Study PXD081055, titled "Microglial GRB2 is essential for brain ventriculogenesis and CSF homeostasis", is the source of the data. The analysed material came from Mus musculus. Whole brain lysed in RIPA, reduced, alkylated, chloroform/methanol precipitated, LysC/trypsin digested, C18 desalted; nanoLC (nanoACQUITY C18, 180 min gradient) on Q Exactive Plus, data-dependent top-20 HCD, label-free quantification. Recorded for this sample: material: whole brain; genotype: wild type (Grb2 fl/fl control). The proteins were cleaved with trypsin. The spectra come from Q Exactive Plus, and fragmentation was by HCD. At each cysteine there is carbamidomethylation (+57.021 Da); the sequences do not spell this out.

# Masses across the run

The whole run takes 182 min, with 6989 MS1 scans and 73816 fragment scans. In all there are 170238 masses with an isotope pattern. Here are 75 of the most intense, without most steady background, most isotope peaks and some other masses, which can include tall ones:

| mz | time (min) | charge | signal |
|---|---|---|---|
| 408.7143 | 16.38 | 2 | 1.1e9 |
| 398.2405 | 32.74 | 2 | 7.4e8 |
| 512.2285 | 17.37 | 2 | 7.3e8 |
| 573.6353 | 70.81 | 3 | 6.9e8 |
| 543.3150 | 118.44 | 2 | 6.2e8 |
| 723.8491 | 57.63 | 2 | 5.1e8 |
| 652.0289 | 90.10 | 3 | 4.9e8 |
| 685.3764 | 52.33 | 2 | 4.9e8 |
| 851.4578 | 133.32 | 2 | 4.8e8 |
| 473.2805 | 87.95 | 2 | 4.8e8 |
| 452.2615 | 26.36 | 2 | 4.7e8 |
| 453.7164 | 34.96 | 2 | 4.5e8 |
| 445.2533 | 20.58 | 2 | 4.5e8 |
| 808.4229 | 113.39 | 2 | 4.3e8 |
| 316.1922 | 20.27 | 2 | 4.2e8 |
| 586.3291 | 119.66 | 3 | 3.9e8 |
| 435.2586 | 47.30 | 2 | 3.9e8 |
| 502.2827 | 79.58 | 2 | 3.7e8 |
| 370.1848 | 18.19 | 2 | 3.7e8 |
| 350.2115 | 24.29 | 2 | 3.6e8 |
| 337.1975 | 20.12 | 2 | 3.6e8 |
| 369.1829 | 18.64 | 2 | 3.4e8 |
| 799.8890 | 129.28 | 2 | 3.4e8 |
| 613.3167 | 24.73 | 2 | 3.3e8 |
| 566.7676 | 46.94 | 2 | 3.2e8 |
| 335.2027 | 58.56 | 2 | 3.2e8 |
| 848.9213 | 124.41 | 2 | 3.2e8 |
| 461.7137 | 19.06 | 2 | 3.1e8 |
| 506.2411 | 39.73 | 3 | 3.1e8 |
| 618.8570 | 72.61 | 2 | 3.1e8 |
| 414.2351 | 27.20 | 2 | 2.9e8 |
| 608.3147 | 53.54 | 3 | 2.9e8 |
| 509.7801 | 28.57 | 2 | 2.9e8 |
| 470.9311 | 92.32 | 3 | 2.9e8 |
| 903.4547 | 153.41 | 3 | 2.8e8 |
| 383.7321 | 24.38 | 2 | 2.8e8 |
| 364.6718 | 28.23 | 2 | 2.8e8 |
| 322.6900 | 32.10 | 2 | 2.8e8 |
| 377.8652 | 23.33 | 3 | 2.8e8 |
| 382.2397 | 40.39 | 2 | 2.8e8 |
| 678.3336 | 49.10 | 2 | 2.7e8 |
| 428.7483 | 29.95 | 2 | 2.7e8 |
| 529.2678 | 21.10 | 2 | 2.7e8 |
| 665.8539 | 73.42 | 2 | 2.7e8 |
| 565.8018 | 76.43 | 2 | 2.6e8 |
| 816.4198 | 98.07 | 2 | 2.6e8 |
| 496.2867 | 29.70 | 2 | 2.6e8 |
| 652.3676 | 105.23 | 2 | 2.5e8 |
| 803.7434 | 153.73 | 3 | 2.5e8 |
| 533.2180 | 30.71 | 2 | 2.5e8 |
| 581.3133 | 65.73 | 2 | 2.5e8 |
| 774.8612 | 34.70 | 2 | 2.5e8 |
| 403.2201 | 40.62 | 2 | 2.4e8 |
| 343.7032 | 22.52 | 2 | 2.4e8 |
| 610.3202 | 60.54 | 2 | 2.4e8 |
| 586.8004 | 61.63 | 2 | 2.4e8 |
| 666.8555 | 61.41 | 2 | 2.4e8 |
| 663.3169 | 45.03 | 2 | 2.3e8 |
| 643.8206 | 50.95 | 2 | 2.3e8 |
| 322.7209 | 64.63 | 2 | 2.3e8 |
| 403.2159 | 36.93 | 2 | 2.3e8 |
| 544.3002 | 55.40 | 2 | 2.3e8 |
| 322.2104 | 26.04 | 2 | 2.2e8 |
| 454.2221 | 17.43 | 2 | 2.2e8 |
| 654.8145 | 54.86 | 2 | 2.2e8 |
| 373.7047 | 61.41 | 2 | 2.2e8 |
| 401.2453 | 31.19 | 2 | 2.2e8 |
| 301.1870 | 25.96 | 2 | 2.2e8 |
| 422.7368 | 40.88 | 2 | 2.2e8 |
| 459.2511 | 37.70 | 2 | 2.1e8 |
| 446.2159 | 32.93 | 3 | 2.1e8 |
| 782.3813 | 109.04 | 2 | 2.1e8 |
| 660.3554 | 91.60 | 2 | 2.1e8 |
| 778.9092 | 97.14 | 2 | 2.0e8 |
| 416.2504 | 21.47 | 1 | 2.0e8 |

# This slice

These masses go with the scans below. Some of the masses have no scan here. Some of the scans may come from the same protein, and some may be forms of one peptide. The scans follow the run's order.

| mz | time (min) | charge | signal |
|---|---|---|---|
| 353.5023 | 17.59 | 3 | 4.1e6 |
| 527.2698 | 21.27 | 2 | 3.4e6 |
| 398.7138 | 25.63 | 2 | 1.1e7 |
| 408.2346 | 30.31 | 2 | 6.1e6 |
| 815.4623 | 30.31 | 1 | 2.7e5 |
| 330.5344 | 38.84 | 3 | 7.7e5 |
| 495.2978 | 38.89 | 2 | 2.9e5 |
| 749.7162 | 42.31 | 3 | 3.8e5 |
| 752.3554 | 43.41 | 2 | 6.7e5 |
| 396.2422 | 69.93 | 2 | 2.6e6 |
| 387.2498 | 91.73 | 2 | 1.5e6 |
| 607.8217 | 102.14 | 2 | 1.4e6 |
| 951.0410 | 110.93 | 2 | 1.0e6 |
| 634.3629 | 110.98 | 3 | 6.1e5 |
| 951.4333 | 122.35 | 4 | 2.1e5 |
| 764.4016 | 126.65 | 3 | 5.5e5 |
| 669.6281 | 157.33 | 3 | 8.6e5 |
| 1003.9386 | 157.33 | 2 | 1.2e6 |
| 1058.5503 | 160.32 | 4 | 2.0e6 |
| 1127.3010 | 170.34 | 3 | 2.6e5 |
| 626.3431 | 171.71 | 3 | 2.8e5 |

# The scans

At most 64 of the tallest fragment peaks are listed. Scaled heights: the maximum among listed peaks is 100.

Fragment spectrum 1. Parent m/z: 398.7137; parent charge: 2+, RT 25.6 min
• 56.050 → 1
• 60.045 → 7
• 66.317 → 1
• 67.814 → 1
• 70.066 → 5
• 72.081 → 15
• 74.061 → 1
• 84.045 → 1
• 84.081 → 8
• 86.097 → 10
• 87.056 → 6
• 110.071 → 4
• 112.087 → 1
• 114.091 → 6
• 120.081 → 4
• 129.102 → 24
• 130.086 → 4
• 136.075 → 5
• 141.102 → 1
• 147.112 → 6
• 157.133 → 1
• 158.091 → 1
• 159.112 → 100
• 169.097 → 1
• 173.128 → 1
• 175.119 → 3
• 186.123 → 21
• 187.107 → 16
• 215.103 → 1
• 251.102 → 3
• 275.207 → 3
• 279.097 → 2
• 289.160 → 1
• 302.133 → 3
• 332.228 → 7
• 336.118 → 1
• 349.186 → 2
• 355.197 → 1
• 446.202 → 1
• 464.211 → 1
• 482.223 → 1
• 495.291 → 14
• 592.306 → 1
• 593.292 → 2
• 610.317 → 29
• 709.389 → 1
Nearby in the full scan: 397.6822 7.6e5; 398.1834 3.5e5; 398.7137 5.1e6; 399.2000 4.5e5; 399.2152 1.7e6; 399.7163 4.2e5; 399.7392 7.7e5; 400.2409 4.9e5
Peaks accounted for: 147.112 (y1+ +K); 332.228 (y3+ +KG); 709.389 (y6+ +FTE); 355.197 (y6++); 593.292 (b5+); 129.102 (y1-H2O+); 130.086 (y1-NH3+); 186.123 (y2-H2O+); 187.107 (y2-NH3+); 60.045 (a1+); 74.061 (T immonium); 84.045 (E-H2O immonium); 84.081 (K-NH3 immonium); 120.081 (F immonium)
Sequences that fit:
  SFTEKGK (prob. 65%)
Source protein: Predicted gene, OTTMUSG00000010657 (Zfp991, Q8R1N3), if the peptide is right

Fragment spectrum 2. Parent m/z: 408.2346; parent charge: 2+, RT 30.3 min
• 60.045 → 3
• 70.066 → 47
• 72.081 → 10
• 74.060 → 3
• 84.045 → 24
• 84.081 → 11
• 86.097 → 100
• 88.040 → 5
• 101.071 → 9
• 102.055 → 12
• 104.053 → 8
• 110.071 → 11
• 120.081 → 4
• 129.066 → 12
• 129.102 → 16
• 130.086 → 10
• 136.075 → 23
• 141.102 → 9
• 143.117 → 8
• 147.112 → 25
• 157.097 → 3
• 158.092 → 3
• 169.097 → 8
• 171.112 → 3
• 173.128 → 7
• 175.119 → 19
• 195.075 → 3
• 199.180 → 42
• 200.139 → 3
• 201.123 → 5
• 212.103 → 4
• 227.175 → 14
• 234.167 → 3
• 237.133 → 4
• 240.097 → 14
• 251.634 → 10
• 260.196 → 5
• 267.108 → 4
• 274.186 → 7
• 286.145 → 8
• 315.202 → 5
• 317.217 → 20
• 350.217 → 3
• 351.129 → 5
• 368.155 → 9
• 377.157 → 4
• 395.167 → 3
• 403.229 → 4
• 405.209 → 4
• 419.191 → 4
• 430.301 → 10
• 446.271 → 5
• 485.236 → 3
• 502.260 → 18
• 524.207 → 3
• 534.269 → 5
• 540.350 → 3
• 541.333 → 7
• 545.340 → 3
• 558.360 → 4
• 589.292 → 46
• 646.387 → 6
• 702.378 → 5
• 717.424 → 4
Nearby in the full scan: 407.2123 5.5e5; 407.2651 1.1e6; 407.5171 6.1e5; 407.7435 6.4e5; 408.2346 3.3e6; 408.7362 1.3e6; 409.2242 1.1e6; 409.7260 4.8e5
Peaks accounted for: 175.119 (y1+ +R); 405.209 (y3+ +TE); 502.260 (y4+ +P); 251.634 (y4++); 589.292 (y5+ +S); 702.378 (y6+ +L); 227.175 (b2+ +LL); 158.092 (y1-NH3+); 485.236 (y4-NH3+); 286.145 (y5-H2O++); 199.180 (a2+); 173.128 (internal LS-CO); 201.123 (internal LS); 60.045 (S immonium); 70.066 (P immonium); 74.060 (T immonium); 84.045 (E-H2O immonium); 86.097 (L/I immonium); 102.055 (E immonium)
Sequences that fit:
  LLSPTER (prob. 90%)
Source protein: Dipeptidyl peptidase 3 (Dpp3, Q99KK7)

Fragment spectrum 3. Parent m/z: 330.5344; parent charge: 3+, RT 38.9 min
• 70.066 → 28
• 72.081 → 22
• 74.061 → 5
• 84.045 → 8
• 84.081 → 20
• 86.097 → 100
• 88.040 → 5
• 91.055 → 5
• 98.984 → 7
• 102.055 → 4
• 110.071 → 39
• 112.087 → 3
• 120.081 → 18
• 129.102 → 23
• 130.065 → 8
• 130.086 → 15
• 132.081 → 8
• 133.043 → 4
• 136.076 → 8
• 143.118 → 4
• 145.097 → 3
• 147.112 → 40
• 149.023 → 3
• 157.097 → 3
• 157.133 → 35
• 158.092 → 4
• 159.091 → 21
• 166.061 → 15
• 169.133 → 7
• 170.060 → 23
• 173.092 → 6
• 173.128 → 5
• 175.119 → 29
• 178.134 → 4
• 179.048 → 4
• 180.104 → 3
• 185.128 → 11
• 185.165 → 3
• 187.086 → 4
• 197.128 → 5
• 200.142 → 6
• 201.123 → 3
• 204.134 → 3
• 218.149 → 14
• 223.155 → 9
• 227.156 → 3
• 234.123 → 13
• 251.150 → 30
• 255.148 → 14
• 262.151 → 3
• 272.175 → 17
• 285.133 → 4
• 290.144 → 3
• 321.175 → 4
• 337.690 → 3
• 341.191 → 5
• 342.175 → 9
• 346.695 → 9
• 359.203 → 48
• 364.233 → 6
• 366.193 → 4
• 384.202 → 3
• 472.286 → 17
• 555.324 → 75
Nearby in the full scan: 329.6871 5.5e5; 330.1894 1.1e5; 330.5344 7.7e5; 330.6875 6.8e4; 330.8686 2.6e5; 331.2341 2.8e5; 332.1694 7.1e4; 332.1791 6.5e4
Peaks accounted for: 175.119 (y1+ +R); 262.151 (y2+ +S); 359.203 (y3+ +P); 180.104 (y3++); 555.324 (y5+ +PV); 346.695 (y6++ +H); 185.128 (b2+ +AL); 158.092 (y1-NH3+); 341.191 (y3-H2O+); 342.175 (y3-NH3+); 337.690 (y6-H2O++); 157.133 (a2+); 169.133 (internal PV-CO); 197.128 (internal PV); 223.155 (internal LH-CO); 251.150 (internal LH); 364.233 (internal LLH); 70.066 (P immonium); 72.081 (V immonium); 86.097 (L/I immonium); 110.071 (H immonium); 112.087 (R-NH3 immonium)
Sequences that fit:
  ALLHPVPSR (prob. 99%)
Source protein: Elongator complex protein 5 (Elp5, Q99L85)

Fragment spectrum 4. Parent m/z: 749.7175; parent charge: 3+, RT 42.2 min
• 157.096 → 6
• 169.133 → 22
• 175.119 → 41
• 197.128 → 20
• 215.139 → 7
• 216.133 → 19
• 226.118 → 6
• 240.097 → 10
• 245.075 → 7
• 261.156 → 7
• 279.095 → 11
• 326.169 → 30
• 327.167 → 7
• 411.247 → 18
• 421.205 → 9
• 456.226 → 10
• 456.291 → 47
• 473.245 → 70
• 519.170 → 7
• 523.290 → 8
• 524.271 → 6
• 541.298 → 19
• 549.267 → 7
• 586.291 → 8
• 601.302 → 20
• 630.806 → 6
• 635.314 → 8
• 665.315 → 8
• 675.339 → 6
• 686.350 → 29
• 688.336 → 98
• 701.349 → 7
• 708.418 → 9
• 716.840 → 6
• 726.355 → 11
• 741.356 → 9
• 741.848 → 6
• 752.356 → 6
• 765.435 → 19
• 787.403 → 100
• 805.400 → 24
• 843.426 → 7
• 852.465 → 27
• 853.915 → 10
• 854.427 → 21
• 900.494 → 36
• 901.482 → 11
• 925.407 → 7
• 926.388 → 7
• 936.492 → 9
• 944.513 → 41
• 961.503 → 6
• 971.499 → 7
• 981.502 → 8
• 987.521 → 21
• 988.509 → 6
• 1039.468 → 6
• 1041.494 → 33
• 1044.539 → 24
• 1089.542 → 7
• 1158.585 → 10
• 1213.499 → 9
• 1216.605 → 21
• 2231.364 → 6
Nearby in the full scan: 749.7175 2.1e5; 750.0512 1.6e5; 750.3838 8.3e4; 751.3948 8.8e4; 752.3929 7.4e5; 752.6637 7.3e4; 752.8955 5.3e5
Peaks accounted for: 175.119 (y1+ +R); 473.245 (y4+ +PNS); 601.302 (y5+ +Q); 688.336 (y6+ +S); 787.403 (y7+ +V); 900.494 (y8+ +I); 987.521 (y9+ +S); 1044.539 (y10+ +G); 1158.585 (y11+ +N); 805.400 (y15++); 853.915 (y16++ +P); 216.133 (b2+ +SK); 157.096 (b3++ +P); 541.298 (b5+ +VE); 961.503 (b9+); 1089.542 (b10+ +Q); 630.806 (b12++ +NG); 456.226 (y4-NH3+); 635.314 (y12-NH3++); 523.290 (b5-H2O+); 524.271 (b5-NH3+); 665.315 (b13-H2O++); 169.133 (internal PV-CO); 197.128 (internal PV); 226.118 (internal QP); 326.169 (internal PVE); 421.205 (internal EPPP); 549.267 (internal PPPEQ)
Sequences that fit:
  SKPVEPPPEQNGSIVSQPNSR (prob. 99%)
Source protein: Synaptosomal-associated protein 29 (Snap29, Q9ERB0)

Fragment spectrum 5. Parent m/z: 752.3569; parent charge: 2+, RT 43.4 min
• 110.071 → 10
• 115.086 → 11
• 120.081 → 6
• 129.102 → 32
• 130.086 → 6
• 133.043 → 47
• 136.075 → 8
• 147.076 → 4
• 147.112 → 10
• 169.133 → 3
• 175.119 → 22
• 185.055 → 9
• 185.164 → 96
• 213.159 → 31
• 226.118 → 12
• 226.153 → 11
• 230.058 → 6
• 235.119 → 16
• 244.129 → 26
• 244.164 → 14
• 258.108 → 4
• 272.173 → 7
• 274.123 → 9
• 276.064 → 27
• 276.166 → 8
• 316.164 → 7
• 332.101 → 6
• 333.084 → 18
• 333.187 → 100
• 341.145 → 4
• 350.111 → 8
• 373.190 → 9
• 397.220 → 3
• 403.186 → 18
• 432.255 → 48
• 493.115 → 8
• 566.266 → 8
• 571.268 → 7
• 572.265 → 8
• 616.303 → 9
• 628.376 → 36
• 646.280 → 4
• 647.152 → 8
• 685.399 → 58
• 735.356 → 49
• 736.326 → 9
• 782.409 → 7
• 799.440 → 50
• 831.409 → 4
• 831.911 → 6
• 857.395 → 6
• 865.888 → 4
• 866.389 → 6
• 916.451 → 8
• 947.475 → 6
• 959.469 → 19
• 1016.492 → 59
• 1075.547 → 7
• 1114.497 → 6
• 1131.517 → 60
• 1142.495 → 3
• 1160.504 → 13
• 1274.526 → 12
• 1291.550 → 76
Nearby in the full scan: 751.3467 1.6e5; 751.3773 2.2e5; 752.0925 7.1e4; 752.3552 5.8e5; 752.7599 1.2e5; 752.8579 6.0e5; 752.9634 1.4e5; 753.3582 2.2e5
Peaks accounted for: 175.119 (y1+ +R); 276.166 (y2+ +T); 333.187 (y3+ +G); 432.255 (y4+ +V); 628.376 (y6+ +PV); 685.399 (y7+ +G); 799.440 (y8+ +N); 959.469 (y9+ +C); 1016.492 (y10+ +G); 1131.517 (y11+ +D); 566.266 (y11++); 1291.550 (y12+ +C); 646.280 (y12++); 213.159 (b2+ +VI); 373.190 (b3+ +C); 316.164 (y3-NH3+); 782.409 (y8-NH3+); 1114.497 (y11-NH3+); 1274.526 (y12-NH3+); 185.164 (a2+); 274.123 (internal IC); 276.064 (internal CD); 332.101 (internal GCN); 333.084 (internal CDG); 493.115 (internal CDGC); 133.043 (C(cam) immonium)
Sequences that fit:
  VICDGCNGPVVGTR (prob. 99%)
Source protein: Sequestosome-1 (Sqstm1, Q64337)

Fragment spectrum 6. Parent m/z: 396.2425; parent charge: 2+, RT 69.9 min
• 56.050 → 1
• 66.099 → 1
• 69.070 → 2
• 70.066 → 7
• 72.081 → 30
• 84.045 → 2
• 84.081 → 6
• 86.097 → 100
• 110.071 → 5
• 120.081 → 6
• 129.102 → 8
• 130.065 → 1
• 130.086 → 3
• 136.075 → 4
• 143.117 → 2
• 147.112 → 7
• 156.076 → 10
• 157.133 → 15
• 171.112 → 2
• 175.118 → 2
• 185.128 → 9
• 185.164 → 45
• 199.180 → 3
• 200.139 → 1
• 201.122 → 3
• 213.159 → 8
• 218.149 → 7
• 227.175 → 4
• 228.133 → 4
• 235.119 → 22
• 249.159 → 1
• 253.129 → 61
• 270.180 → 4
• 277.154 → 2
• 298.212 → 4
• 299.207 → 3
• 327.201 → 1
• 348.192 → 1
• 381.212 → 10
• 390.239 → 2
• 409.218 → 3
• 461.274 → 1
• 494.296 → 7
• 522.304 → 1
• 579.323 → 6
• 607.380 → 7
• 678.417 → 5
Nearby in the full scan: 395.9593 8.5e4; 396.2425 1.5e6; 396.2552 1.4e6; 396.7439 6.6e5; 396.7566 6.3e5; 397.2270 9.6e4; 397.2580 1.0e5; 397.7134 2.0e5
Peaks accounted for: 156.076 (y1+ +H); 253.129 (y2+ +P); 409.218 (y4+ +GV); 522.304 (y5+ +L); 579.323 (y6+ +G); 213.159 (b2+ +VI); 270.180 (b3+ +G); 235.119 (y2-H2O+); 185.164 (a2+); 143.117 (internal IG-CO); 171.112 (internal IG); 228.133 (internal GLG); 327.201 (internal GLGV); 70.066 (P immonium); 72.081 (V immonium); 86.097 (L/I immonium); 110.071 (H immonium)
Sequences that fit:
  VIGLGVPH (prob. 95%)
Source protein: Mitochondrial outer membrane protein SLC25A46 (Slc25a46, Q9CQS4)

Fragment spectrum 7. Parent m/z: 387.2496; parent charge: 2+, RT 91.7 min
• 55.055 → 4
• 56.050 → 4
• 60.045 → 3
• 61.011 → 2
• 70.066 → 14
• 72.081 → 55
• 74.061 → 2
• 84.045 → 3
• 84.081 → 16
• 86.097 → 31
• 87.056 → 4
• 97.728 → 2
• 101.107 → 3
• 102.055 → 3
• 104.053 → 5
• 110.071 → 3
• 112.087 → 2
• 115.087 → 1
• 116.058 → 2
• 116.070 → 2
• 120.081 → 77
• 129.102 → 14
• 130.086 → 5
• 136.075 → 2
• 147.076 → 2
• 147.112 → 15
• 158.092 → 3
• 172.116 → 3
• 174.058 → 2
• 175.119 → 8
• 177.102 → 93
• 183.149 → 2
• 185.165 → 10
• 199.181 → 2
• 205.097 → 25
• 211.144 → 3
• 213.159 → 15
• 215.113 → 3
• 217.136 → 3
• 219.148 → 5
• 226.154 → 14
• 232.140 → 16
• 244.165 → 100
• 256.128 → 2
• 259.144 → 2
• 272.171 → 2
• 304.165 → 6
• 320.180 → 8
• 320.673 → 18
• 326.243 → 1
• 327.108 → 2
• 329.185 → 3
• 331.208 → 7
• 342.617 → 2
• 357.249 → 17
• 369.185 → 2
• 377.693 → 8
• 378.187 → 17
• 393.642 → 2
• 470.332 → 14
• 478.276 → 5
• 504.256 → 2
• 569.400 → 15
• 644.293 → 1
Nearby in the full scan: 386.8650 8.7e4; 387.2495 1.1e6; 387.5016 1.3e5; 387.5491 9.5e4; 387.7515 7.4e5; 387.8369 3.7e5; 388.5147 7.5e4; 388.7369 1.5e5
Peaks accounted for: 147.112 (y1+ +K); 244.165 (y2+ +P); 357.249 (y3+ +L); 470.332 (y4+ +L); 569.400 (y5+ +V); 205.097 (b2+ +GF); 304.165 (b3+ +V); 129.102 (y1-H2O+); 130.086 (y1-NH3+); 226.154 (y2-H2O+); 177.102 (a2+); 183.149 (internal LP-CO); 185.165 (internal VL-CO); 211.144 (internal LP); 213.159 (internal VL); 326.243 (internal VLL); 70.066 (P immonium); 72.081 (V immonium); 84.081 (K-NH3 immonium); 86.097 (L/I immonium); 101.107 (K immonium); 120.081 (F immonium)
Sequences that fit:
  GFVLLPK (prob. 99%)
Source protein: Coronin-7 (Coro7, Q9D2V7)

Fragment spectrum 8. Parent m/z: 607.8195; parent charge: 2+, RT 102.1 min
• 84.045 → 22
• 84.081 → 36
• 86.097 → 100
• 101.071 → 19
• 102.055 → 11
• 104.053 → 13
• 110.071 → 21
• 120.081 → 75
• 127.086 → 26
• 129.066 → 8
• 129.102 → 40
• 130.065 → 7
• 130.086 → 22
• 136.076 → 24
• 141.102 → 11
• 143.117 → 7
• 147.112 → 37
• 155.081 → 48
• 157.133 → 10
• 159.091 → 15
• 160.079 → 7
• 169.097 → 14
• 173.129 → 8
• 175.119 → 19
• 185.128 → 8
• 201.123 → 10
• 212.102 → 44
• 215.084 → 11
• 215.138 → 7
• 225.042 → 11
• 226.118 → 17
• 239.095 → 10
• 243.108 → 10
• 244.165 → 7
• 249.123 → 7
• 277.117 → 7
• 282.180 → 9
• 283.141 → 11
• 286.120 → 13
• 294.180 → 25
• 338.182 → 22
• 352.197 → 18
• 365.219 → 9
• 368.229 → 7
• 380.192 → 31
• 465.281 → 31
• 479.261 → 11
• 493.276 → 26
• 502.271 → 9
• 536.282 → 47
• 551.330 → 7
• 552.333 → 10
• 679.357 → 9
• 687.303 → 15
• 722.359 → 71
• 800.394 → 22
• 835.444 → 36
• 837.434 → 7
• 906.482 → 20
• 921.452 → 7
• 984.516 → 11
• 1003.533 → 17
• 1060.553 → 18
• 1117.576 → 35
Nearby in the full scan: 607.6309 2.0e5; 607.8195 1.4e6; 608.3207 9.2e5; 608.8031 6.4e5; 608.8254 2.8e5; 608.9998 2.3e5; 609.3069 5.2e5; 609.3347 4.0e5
Peaks accounted for: 147.112 (y1+ +K); 294.180 (y2+ +F); 365.219 (y3+ +A); 479.261 (y4+ +N); 536.282 (y5+ +G); 722.359 (y6+ +W); 835.444 (y7+ +L); 906.482 (y8+ +A); 1003.533 (y9+ +P); 502.271 (y9++); 1060.553 (y10+ +G); 1117.576 (y11+ +G); 155.081 (b2+ +PG); 212.102 (b3+ +G); 380.192 (b5+ +PA); 493.276 (b6+ +L); 679.357 (b7+ +W); 921.452 (b10+ +GNA); 129.102 (y1-H2O+); 130.086 (y1-NH3+); 127.086 (a2+); 352.197 (a5+); 465.281 (a6+); 141.102 (internal PA-CO); 157.133 (internal AL-CO); 169.097 (internal PA); 185.128 (internal AL); 226.118 (internal GPA); 243.108 (internal GNA); 282.180 (internal PAL); 283.141 (internal GGPA); 84.081 (K-NH3 immonium); 86.097 (L/I immonium); 120.081 (F immonium); 159.091 (W immonium)
Sequences that fit:
  PGGPALWGNAFK (prob. 99%)
Source protein: Protein NipSnap homolog 3B (Nipsnap3b, Q9CQE1)

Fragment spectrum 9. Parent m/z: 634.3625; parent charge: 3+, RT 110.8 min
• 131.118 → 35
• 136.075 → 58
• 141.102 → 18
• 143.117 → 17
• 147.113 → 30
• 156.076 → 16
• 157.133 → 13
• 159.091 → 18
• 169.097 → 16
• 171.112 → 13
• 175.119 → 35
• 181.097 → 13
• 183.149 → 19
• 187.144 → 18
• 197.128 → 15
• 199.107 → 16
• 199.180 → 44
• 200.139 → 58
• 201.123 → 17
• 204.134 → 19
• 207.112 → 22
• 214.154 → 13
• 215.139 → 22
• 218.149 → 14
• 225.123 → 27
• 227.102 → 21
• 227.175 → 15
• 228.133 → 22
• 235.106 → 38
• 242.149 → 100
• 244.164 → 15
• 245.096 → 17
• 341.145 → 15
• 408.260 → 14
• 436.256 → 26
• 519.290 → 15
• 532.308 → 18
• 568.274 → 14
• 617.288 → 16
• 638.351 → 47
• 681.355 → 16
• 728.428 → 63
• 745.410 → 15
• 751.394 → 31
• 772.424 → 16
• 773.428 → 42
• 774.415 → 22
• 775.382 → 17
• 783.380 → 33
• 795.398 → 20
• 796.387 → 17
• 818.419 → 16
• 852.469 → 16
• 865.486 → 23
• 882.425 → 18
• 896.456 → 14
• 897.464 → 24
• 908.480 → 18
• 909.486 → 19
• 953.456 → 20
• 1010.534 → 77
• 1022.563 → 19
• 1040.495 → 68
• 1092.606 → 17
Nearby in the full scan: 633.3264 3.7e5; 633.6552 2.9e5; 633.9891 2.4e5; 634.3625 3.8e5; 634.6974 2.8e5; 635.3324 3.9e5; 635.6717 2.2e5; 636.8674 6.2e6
Peaks accounted for: 147.113 (y1+ +K); 218.149 (y2+ +A); 638.351 (y6+); 852.469 (y8+ +TI); 1010.534 (y10+ +GT); 227.175 (b2+ +LI); 200.139 (y2-H2O+); 201.123 (y2-NH3+); 199.180 (a2+); 436.256 (internal PAGPI); 136.075 (Y immonium)
Sequences that fit:
  LIPAGPITQGTTISAYVAK (prob. 90%)
Source protein: cAMP and cAMP-inhibited cGMP 3',5'-cyclic phosphodiesterase 10A (Pde10a, Q8CA95)

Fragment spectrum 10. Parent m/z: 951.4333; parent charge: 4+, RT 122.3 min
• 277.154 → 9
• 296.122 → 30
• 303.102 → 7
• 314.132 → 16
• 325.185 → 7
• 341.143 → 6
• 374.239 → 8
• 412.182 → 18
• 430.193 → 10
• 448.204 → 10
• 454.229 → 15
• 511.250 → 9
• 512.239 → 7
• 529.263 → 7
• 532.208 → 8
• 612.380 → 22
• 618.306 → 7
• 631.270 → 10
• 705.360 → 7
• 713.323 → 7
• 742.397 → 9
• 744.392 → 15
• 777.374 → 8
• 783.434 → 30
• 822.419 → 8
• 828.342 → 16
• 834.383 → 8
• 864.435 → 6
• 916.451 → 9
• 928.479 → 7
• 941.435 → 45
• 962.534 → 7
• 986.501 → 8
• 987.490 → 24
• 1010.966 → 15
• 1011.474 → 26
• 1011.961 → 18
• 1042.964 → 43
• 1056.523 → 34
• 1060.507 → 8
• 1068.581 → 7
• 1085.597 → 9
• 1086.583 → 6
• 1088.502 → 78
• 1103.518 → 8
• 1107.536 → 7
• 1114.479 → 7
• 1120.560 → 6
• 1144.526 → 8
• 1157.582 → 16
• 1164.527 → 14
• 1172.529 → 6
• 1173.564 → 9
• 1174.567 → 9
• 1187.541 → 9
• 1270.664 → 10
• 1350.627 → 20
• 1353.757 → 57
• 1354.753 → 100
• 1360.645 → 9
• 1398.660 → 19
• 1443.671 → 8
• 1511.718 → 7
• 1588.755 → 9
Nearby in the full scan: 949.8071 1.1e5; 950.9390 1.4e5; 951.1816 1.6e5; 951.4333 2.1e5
Peaks accounted for: 374.239 (y3+ +VQK); 744.392 (y6+ +NQQ); 916.451 (y8+ +GD); 987.490 (y9+ +A); 1173.564 (y10+ +W); 1042.964 (y18++); 1164.527 (y21++ +GSV); 713.323 (b6+); 828.342 (b7+ +D); 941.435 (b8+ +L); 1088.502 (b9+ +F); 1010.966 (y18-CH4SO++); 1060.507 (a9+); 296.122 (internal PDT-H2O); 314.132 (internal PDT); 1011.474 (y18-CH4SO++ iso1); 1174.567 (y10+ iso1)
Sequences that fit:
  AVEFHEDLFPDTAGSVPASDAHM[Oxidation]WWAGDNQQVQK via the M+3 peak (prob. 90%)
Source protein: Coronin-7 (Coro7, Q9D2V7)

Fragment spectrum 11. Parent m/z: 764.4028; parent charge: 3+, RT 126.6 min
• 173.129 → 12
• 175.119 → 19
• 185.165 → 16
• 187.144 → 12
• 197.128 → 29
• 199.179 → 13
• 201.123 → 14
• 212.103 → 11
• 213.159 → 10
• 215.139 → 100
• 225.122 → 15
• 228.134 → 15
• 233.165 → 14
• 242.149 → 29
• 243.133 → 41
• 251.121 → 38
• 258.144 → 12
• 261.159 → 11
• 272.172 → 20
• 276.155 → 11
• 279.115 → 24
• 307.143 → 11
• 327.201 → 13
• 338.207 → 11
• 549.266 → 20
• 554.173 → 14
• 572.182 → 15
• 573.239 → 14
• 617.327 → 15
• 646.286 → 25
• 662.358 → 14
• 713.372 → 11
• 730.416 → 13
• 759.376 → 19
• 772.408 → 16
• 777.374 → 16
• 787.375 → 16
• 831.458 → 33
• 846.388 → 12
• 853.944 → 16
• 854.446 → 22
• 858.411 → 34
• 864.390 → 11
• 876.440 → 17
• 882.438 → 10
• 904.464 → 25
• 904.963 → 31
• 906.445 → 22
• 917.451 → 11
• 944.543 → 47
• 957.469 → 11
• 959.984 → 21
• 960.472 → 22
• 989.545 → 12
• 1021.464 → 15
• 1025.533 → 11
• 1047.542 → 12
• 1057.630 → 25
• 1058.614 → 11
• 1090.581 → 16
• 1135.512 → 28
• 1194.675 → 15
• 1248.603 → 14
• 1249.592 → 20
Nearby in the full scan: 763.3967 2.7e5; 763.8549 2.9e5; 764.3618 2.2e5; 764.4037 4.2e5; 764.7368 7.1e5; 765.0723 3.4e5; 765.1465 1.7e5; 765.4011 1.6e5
Peaks accounted for: 276.155 (y2+ +EK); 617.327 (y5+ +NNL); 730.416 (y6+ +L); 831.458 (y7+ +T); 944.543 (y8+ +L); 1057.630 (y9+ +I); 1194.675 (y10+ +H); 662.358 (y11++ +E); 772.408 (y13++ +GY); 853.944 (y14++ +Y); 904.464 (y15++ +T); 243.133 (b2+ +EI); 258.144 (y2-H2O+); 713.372 (y6-NH3+); 959.984 (y16-NH3++); 225.122 (b2-H2O+); 338.207 (b3-H2O+); 215.139 (a2+); 854.446 (y14++ iso1); 904.963 (y15++ iso1)
Sequences that fit:
  EILQTYGYEHILTLNNLEK (prob. 99%)
Source protein: Vacuolar protein sorting-associated protein 33A (Vps33a, Q9D2N9)
Likely co-fragmented peptide: MFLNDFLNDQNR, charge 2, m/z 763.86; its peaks: 175.119 (y1+); 279.115 (b2+); 646.286 (y5+); 759.376 (y6+); 906.445 (y7+); 1021.464 (y8+); 1135.512 (y9+); 1248.603 (y10+)

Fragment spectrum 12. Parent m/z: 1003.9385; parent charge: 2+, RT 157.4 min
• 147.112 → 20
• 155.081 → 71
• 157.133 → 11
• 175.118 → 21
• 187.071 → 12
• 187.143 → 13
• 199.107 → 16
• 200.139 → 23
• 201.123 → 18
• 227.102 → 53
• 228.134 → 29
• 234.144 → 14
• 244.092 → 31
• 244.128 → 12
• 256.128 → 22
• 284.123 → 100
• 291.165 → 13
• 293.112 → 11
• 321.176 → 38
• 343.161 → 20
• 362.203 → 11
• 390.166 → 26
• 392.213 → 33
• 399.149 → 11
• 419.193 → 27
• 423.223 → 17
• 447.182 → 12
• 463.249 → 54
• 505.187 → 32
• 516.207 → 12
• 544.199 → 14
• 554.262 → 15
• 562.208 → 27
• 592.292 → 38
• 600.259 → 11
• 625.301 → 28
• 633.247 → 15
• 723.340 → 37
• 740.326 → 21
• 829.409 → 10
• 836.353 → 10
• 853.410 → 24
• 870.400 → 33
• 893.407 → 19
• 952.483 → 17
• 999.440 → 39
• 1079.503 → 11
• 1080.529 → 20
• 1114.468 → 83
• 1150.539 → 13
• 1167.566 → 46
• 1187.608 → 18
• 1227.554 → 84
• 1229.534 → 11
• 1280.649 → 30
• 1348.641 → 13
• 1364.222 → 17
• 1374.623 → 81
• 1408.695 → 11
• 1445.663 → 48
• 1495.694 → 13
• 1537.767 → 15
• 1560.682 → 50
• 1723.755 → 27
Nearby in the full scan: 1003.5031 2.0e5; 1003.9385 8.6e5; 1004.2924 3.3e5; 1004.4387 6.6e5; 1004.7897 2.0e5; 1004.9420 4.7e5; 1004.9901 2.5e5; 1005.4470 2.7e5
Peaks accounted for: 147.112 (y1+ +K); 234.144 (y2+ +S); 321.176 (y3+ +S); 392.213 (y4+ +A); 463.249 (y5+ +A); 592.292 (y6+ +E); 723.340 (y7+ +M); 870.400 (y8+ +F); 999.440 (y9+ +E); 1114.468 (y10+ +D); 1227.554 (y11+ +L); 1374.623 (y12+ +F); 1445.663 (y13+ +A); 1560.682 (y14+ +D); 1723.755 (y15+ +Y); 155.081 (b2+ +GP); 284.123 (b3+ +E); 447.182 (b4+ +Y); 562.208 (b5+ +D); 633.247 (b6+ +A); 893.407 (b8+ +FL); 544.199 (b5-H2O+); 256.128 (a3+); 419.193 (a4+); 187.071 (internal DA); 199.107 (internal PE-CO); 227.102 (internal PE); 293.112 (internal EY); 390.166 (internal PEY)
Sequences that fit:
  GPEYDAFLDEFMEAASSK (prob. 99%)
Source protein: NADP-dependent malic enzyme (Me1, P06801)

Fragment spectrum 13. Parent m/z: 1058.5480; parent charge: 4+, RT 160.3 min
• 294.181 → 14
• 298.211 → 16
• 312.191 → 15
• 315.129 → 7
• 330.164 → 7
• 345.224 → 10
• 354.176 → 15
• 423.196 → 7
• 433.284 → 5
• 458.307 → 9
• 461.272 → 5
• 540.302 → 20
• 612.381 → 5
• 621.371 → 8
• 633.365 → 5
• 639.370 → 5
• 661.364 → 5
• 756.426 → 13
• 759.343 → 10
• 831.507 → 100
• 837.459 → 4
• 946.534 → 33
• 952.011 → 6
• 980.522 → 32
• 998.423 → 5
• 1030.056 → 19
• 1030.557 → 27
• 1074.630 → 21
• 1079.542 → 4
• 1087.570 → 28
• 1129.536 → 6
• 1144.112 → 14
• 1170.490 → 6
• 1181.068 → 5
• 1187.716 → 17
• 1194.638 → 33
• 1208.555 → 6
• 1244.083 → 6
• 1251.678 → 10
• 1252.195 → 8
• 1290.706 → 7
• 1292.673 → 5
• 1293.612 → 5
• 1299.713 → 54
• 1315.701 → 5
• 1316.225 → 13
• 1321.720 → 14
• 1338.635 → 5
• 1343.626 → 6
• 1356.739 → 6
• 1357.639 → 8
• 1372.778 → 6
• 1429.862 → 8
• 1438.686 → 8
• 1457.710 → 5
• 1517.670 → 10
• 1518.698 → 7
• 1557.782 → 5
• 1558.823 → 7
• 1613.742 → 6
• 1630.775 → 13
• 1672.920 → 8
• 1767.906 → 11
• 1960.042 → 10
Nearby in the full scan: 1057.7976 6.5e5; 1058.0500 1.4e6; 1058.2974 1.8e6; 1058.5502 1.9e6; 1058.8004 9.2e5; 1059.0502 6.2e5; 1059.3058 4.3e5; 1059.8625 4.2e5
Peaks accounted for: 345.224 (y3+ +GLR); 458.307 (y4+ +I); 621.371 (y5+ +Y); 831.507 (y7+ +PL); 946.534 (y8+ +D); 1074.630 (y9+ +K); 1187.716 (y10+ +L); 1672.920 (y14+); 952.011 (y16++ +TE); 1960.042 (y17+ +G); 980.522 (y17++); 1030.056 (y18++ +V); 1087.570 (y19++ +D); 1144.112 (y20++ +L); 1194.638 (y21++ +T); 1299.713 (y23++ +PI); 1290.706 (y23-H2O++); 1767.906 (y32-NH3++); 294.181 (internal PIT-H2O); 312.191 (internal PIT); 330.164 (internal TLD); 354.176 (internal PQQ); 540.302 (internal PITLD); 639.370 (internal PITLDV); 1030.557 (y18++ iso1)
Sequences that fit:
  ALYTACGGVNPQQCLPITLDVGTENEELLKDPLYIGLR (prob. 90%)
Source protein: NADP-dependent malic enzyme (Me1, P06801)

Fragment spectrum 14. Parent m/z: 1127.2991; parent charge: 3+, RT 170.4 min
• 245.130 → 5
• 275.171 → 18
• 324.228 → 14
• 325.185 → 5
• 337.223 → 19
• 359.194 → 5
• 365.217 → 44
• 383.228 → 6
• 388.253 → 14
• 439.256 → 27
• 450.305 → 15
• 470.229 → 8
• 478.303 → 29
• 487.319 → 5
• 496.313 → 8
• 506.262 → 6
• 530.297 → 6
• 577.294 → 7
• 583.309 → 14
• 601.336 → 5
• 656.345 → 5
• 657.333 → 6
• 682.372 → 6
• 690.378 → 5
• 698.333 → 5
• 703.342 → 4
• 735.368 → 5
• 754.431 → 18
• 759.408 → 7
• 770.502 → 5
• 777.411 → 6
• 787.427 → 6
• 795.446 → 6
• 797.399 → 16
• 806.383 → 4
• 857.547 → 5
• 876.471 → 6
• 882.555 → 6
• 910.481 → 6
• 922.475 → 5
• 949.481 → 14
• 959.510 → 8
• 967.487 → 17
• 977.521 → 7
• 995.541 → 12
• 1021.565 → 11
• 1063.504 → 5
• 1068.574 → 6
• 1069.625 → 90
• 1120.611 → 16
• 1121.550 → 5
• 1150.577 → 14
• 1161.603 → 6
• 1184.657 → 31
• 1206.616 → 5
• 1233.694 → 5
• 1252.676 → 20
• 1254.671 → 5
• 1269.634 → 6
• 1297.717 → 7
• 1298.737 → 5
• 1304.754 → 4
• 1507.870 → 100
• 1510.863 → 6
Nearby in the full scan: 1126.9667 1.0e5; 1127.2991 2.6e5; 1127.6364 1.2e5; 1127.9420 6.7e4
Peaks accounted for: 275.171 (y3+ +AGK); 388.253 (y4+ +L); 487.319 (y5+ +V); 770.502 (y8+ +GLL); 857.547 (y9+ +S); 1069.625 (y11+ +PD); 1184.657 (y12+ +D); 1297.717 (y13+ +L); 1507.870 (y15+ +PL); 754.431 (y15++); 506.262 (b5+); 690.378 (b7+ +LA); 777.411 (b8+ +S); 876.471 (b9+ +V); 977.521 (b10+ +T); 601.336 (b6-H2O+); 759.408 (b8-H2O+); 959.510 (b10-H2O+); 1120.611 (parent-H2O+++); 324.228 (internal PLI); 365.217 (internal PGPL); 439.256 (internal PLLD); 478.303 (internal PGPLI); 583.309 (internal PDSGLL)
Sequences that fit:
  LFSSALASVTLDTSPGPLIPLLDPDSGLLVLAGK via the M+2 peak (prob. 90%)
Source protein: Coronin-7 (Coro7, Q9D2V7)

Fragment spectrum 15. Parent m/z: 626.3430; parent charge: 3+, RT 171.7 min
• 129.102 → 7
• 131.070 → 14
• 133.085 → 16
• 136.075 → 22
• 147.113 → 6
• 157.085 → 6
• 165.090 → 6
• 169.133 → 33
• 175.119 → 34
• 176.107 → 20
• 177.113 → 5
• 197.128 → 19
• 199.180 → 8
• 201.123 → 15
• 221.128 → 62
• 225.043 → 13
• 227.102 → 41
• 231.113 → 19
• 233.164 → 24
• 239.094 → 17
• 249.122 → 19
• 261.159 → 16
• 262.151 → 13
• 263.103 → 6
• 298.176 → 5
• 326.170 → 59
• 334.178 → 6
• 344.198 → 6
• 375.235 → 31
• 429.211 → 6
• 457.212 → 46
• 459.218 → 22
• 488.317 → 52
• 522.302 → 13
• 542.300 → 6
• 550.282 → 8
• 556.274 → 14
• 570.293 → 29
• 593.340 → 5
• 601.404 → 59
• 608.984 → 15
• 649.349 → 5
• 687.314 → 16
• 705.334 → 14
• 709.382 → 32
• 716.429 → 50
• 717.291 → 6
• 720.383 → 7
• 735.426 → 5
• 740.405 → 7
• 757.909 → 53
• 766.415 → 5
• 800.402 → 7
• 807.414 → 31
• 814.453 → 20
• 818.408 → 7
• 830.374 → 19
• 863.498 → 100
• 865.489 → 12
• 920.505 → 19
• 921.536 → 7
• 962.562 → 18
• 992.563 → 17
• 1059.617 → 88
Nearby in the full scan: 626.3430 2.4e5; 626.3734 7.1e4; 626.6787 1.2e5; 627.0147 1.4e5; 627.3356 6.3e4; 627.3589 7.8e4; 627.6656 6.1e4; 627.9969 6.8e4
Peaks accounted for: 175.119 (y1+ +R); 262.151 (y2+ +S); 375.235 (y3+ +L); 488.317 (y4+ +L); 601.404 (y5+ +I); 716.429 (y6+ +D); 863.498 (y7+ +F); 962.562 (y8+ +V); 1059.617 (y9+ +P); 249.122 (b2+ +TF); 705.334 (b6+); 818.408 (b7+ +I); 757.909 (y13-NH3++); 231.113 (b2-H2O+); 457.212 (b4-H2O+); 556.274 (b5-H2O+); 687.314 (b6-H2O+); 800.402 (b7-H2O+); 221.128 (a2+); 169.133 (internal PV-CO); 197.128 (internal PV); 201.123 (internal LS); 227.102 (internal PE); 263.103 (internal FD); 326.170 (internal PEV); 344.198 (internal VMI); 570.293 (internal PEVMI)
Sequences that fit:
  TFPEVMIPVFDILLSR (prob. 90%)
Source protein: Ubiquitin conjugation factor E4 A (Ube4a, E9Q735)

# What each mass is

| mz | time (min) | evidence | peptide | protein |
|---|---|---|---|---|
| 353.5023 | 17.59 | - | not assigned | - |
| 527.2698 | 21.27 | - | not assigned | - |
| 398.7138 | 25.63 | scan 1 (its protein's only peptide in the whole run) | SFTEKGK (uncertain) | Zfp991, if the peptide is right (rests on one peptide) |
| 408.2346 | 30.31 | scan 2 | LLSPTER | Dpp3 |
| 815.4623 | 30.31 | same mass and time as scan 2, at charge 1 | LLSPTER | Dpp3 |
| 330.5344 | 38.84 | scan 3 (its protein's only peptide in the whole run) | ALLHPVPSR | Elp5 (rests on one peptide) |
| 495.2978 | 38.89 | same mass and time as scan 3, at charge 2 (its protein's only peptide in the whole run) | ALLHPVPSR | Elp5 (rests on one peptide) |
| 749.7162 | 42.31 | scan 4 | SKPVEPPPEQNGSIVSQPNSR | Snap29 |
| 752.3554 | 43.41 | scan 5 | VICDGCNGPVVGTR | Sqstm1 |
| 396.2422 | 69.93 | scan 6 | VIGLGVPH | Slc25a46 |
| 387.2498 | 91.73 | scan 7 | GFVLLPK | Coro7 |
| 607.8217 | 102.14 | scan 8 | PGGPALWGNAFK | Nipsnap3b |
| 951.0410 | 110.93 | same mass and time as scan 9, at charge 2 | LIPAGPITQGTTISAYVAK | Pde10a |
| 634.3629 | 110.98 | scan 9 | LIPAGPITQGTTISAYVAK | Pde10a |
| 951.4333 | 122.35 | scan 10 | AVEFHEDLFPDTAGSVPASDAHM[Oxidation]WWAGDNQQVQK via the M+3 peak | Coro7 |
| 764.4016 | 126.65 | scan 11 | EILQTYGYEHILTLNNLEK | Vps33a |
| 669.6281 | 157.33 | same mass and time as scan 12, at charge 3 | GPEYDAFLDEFMEAASSK | Me1 |
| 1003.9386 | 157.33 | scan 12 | GPEYDAFLDEFMEAASSK | Me1 |
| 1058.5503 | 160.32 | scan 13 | ALYTACGGVNPQQCLPITLDVGTENEELLKDPLYIGLR | Me1 |
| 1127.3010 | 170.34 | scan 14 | LFSSALASVTLDTSPGPLIPLLDPDSGLLVLAGK via the M+2 peak | Coro7 |
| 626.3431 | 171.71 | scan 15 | TFPEVMIPVFDILLSR | Ube4a |

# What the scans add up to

- Scans 7, 10 and 14: 3 peptides of Coronin-7 (Coro7, Q9D2V7). These scans cover residues 247-280, 349-382 and 778-784 of its 922 residues.
- Scans 12 and 13: 2 peptides of NADP-dependent malic enzyme (Me1, P06801). These scans cover residues 175-212 and 218-235 of its 572 residues.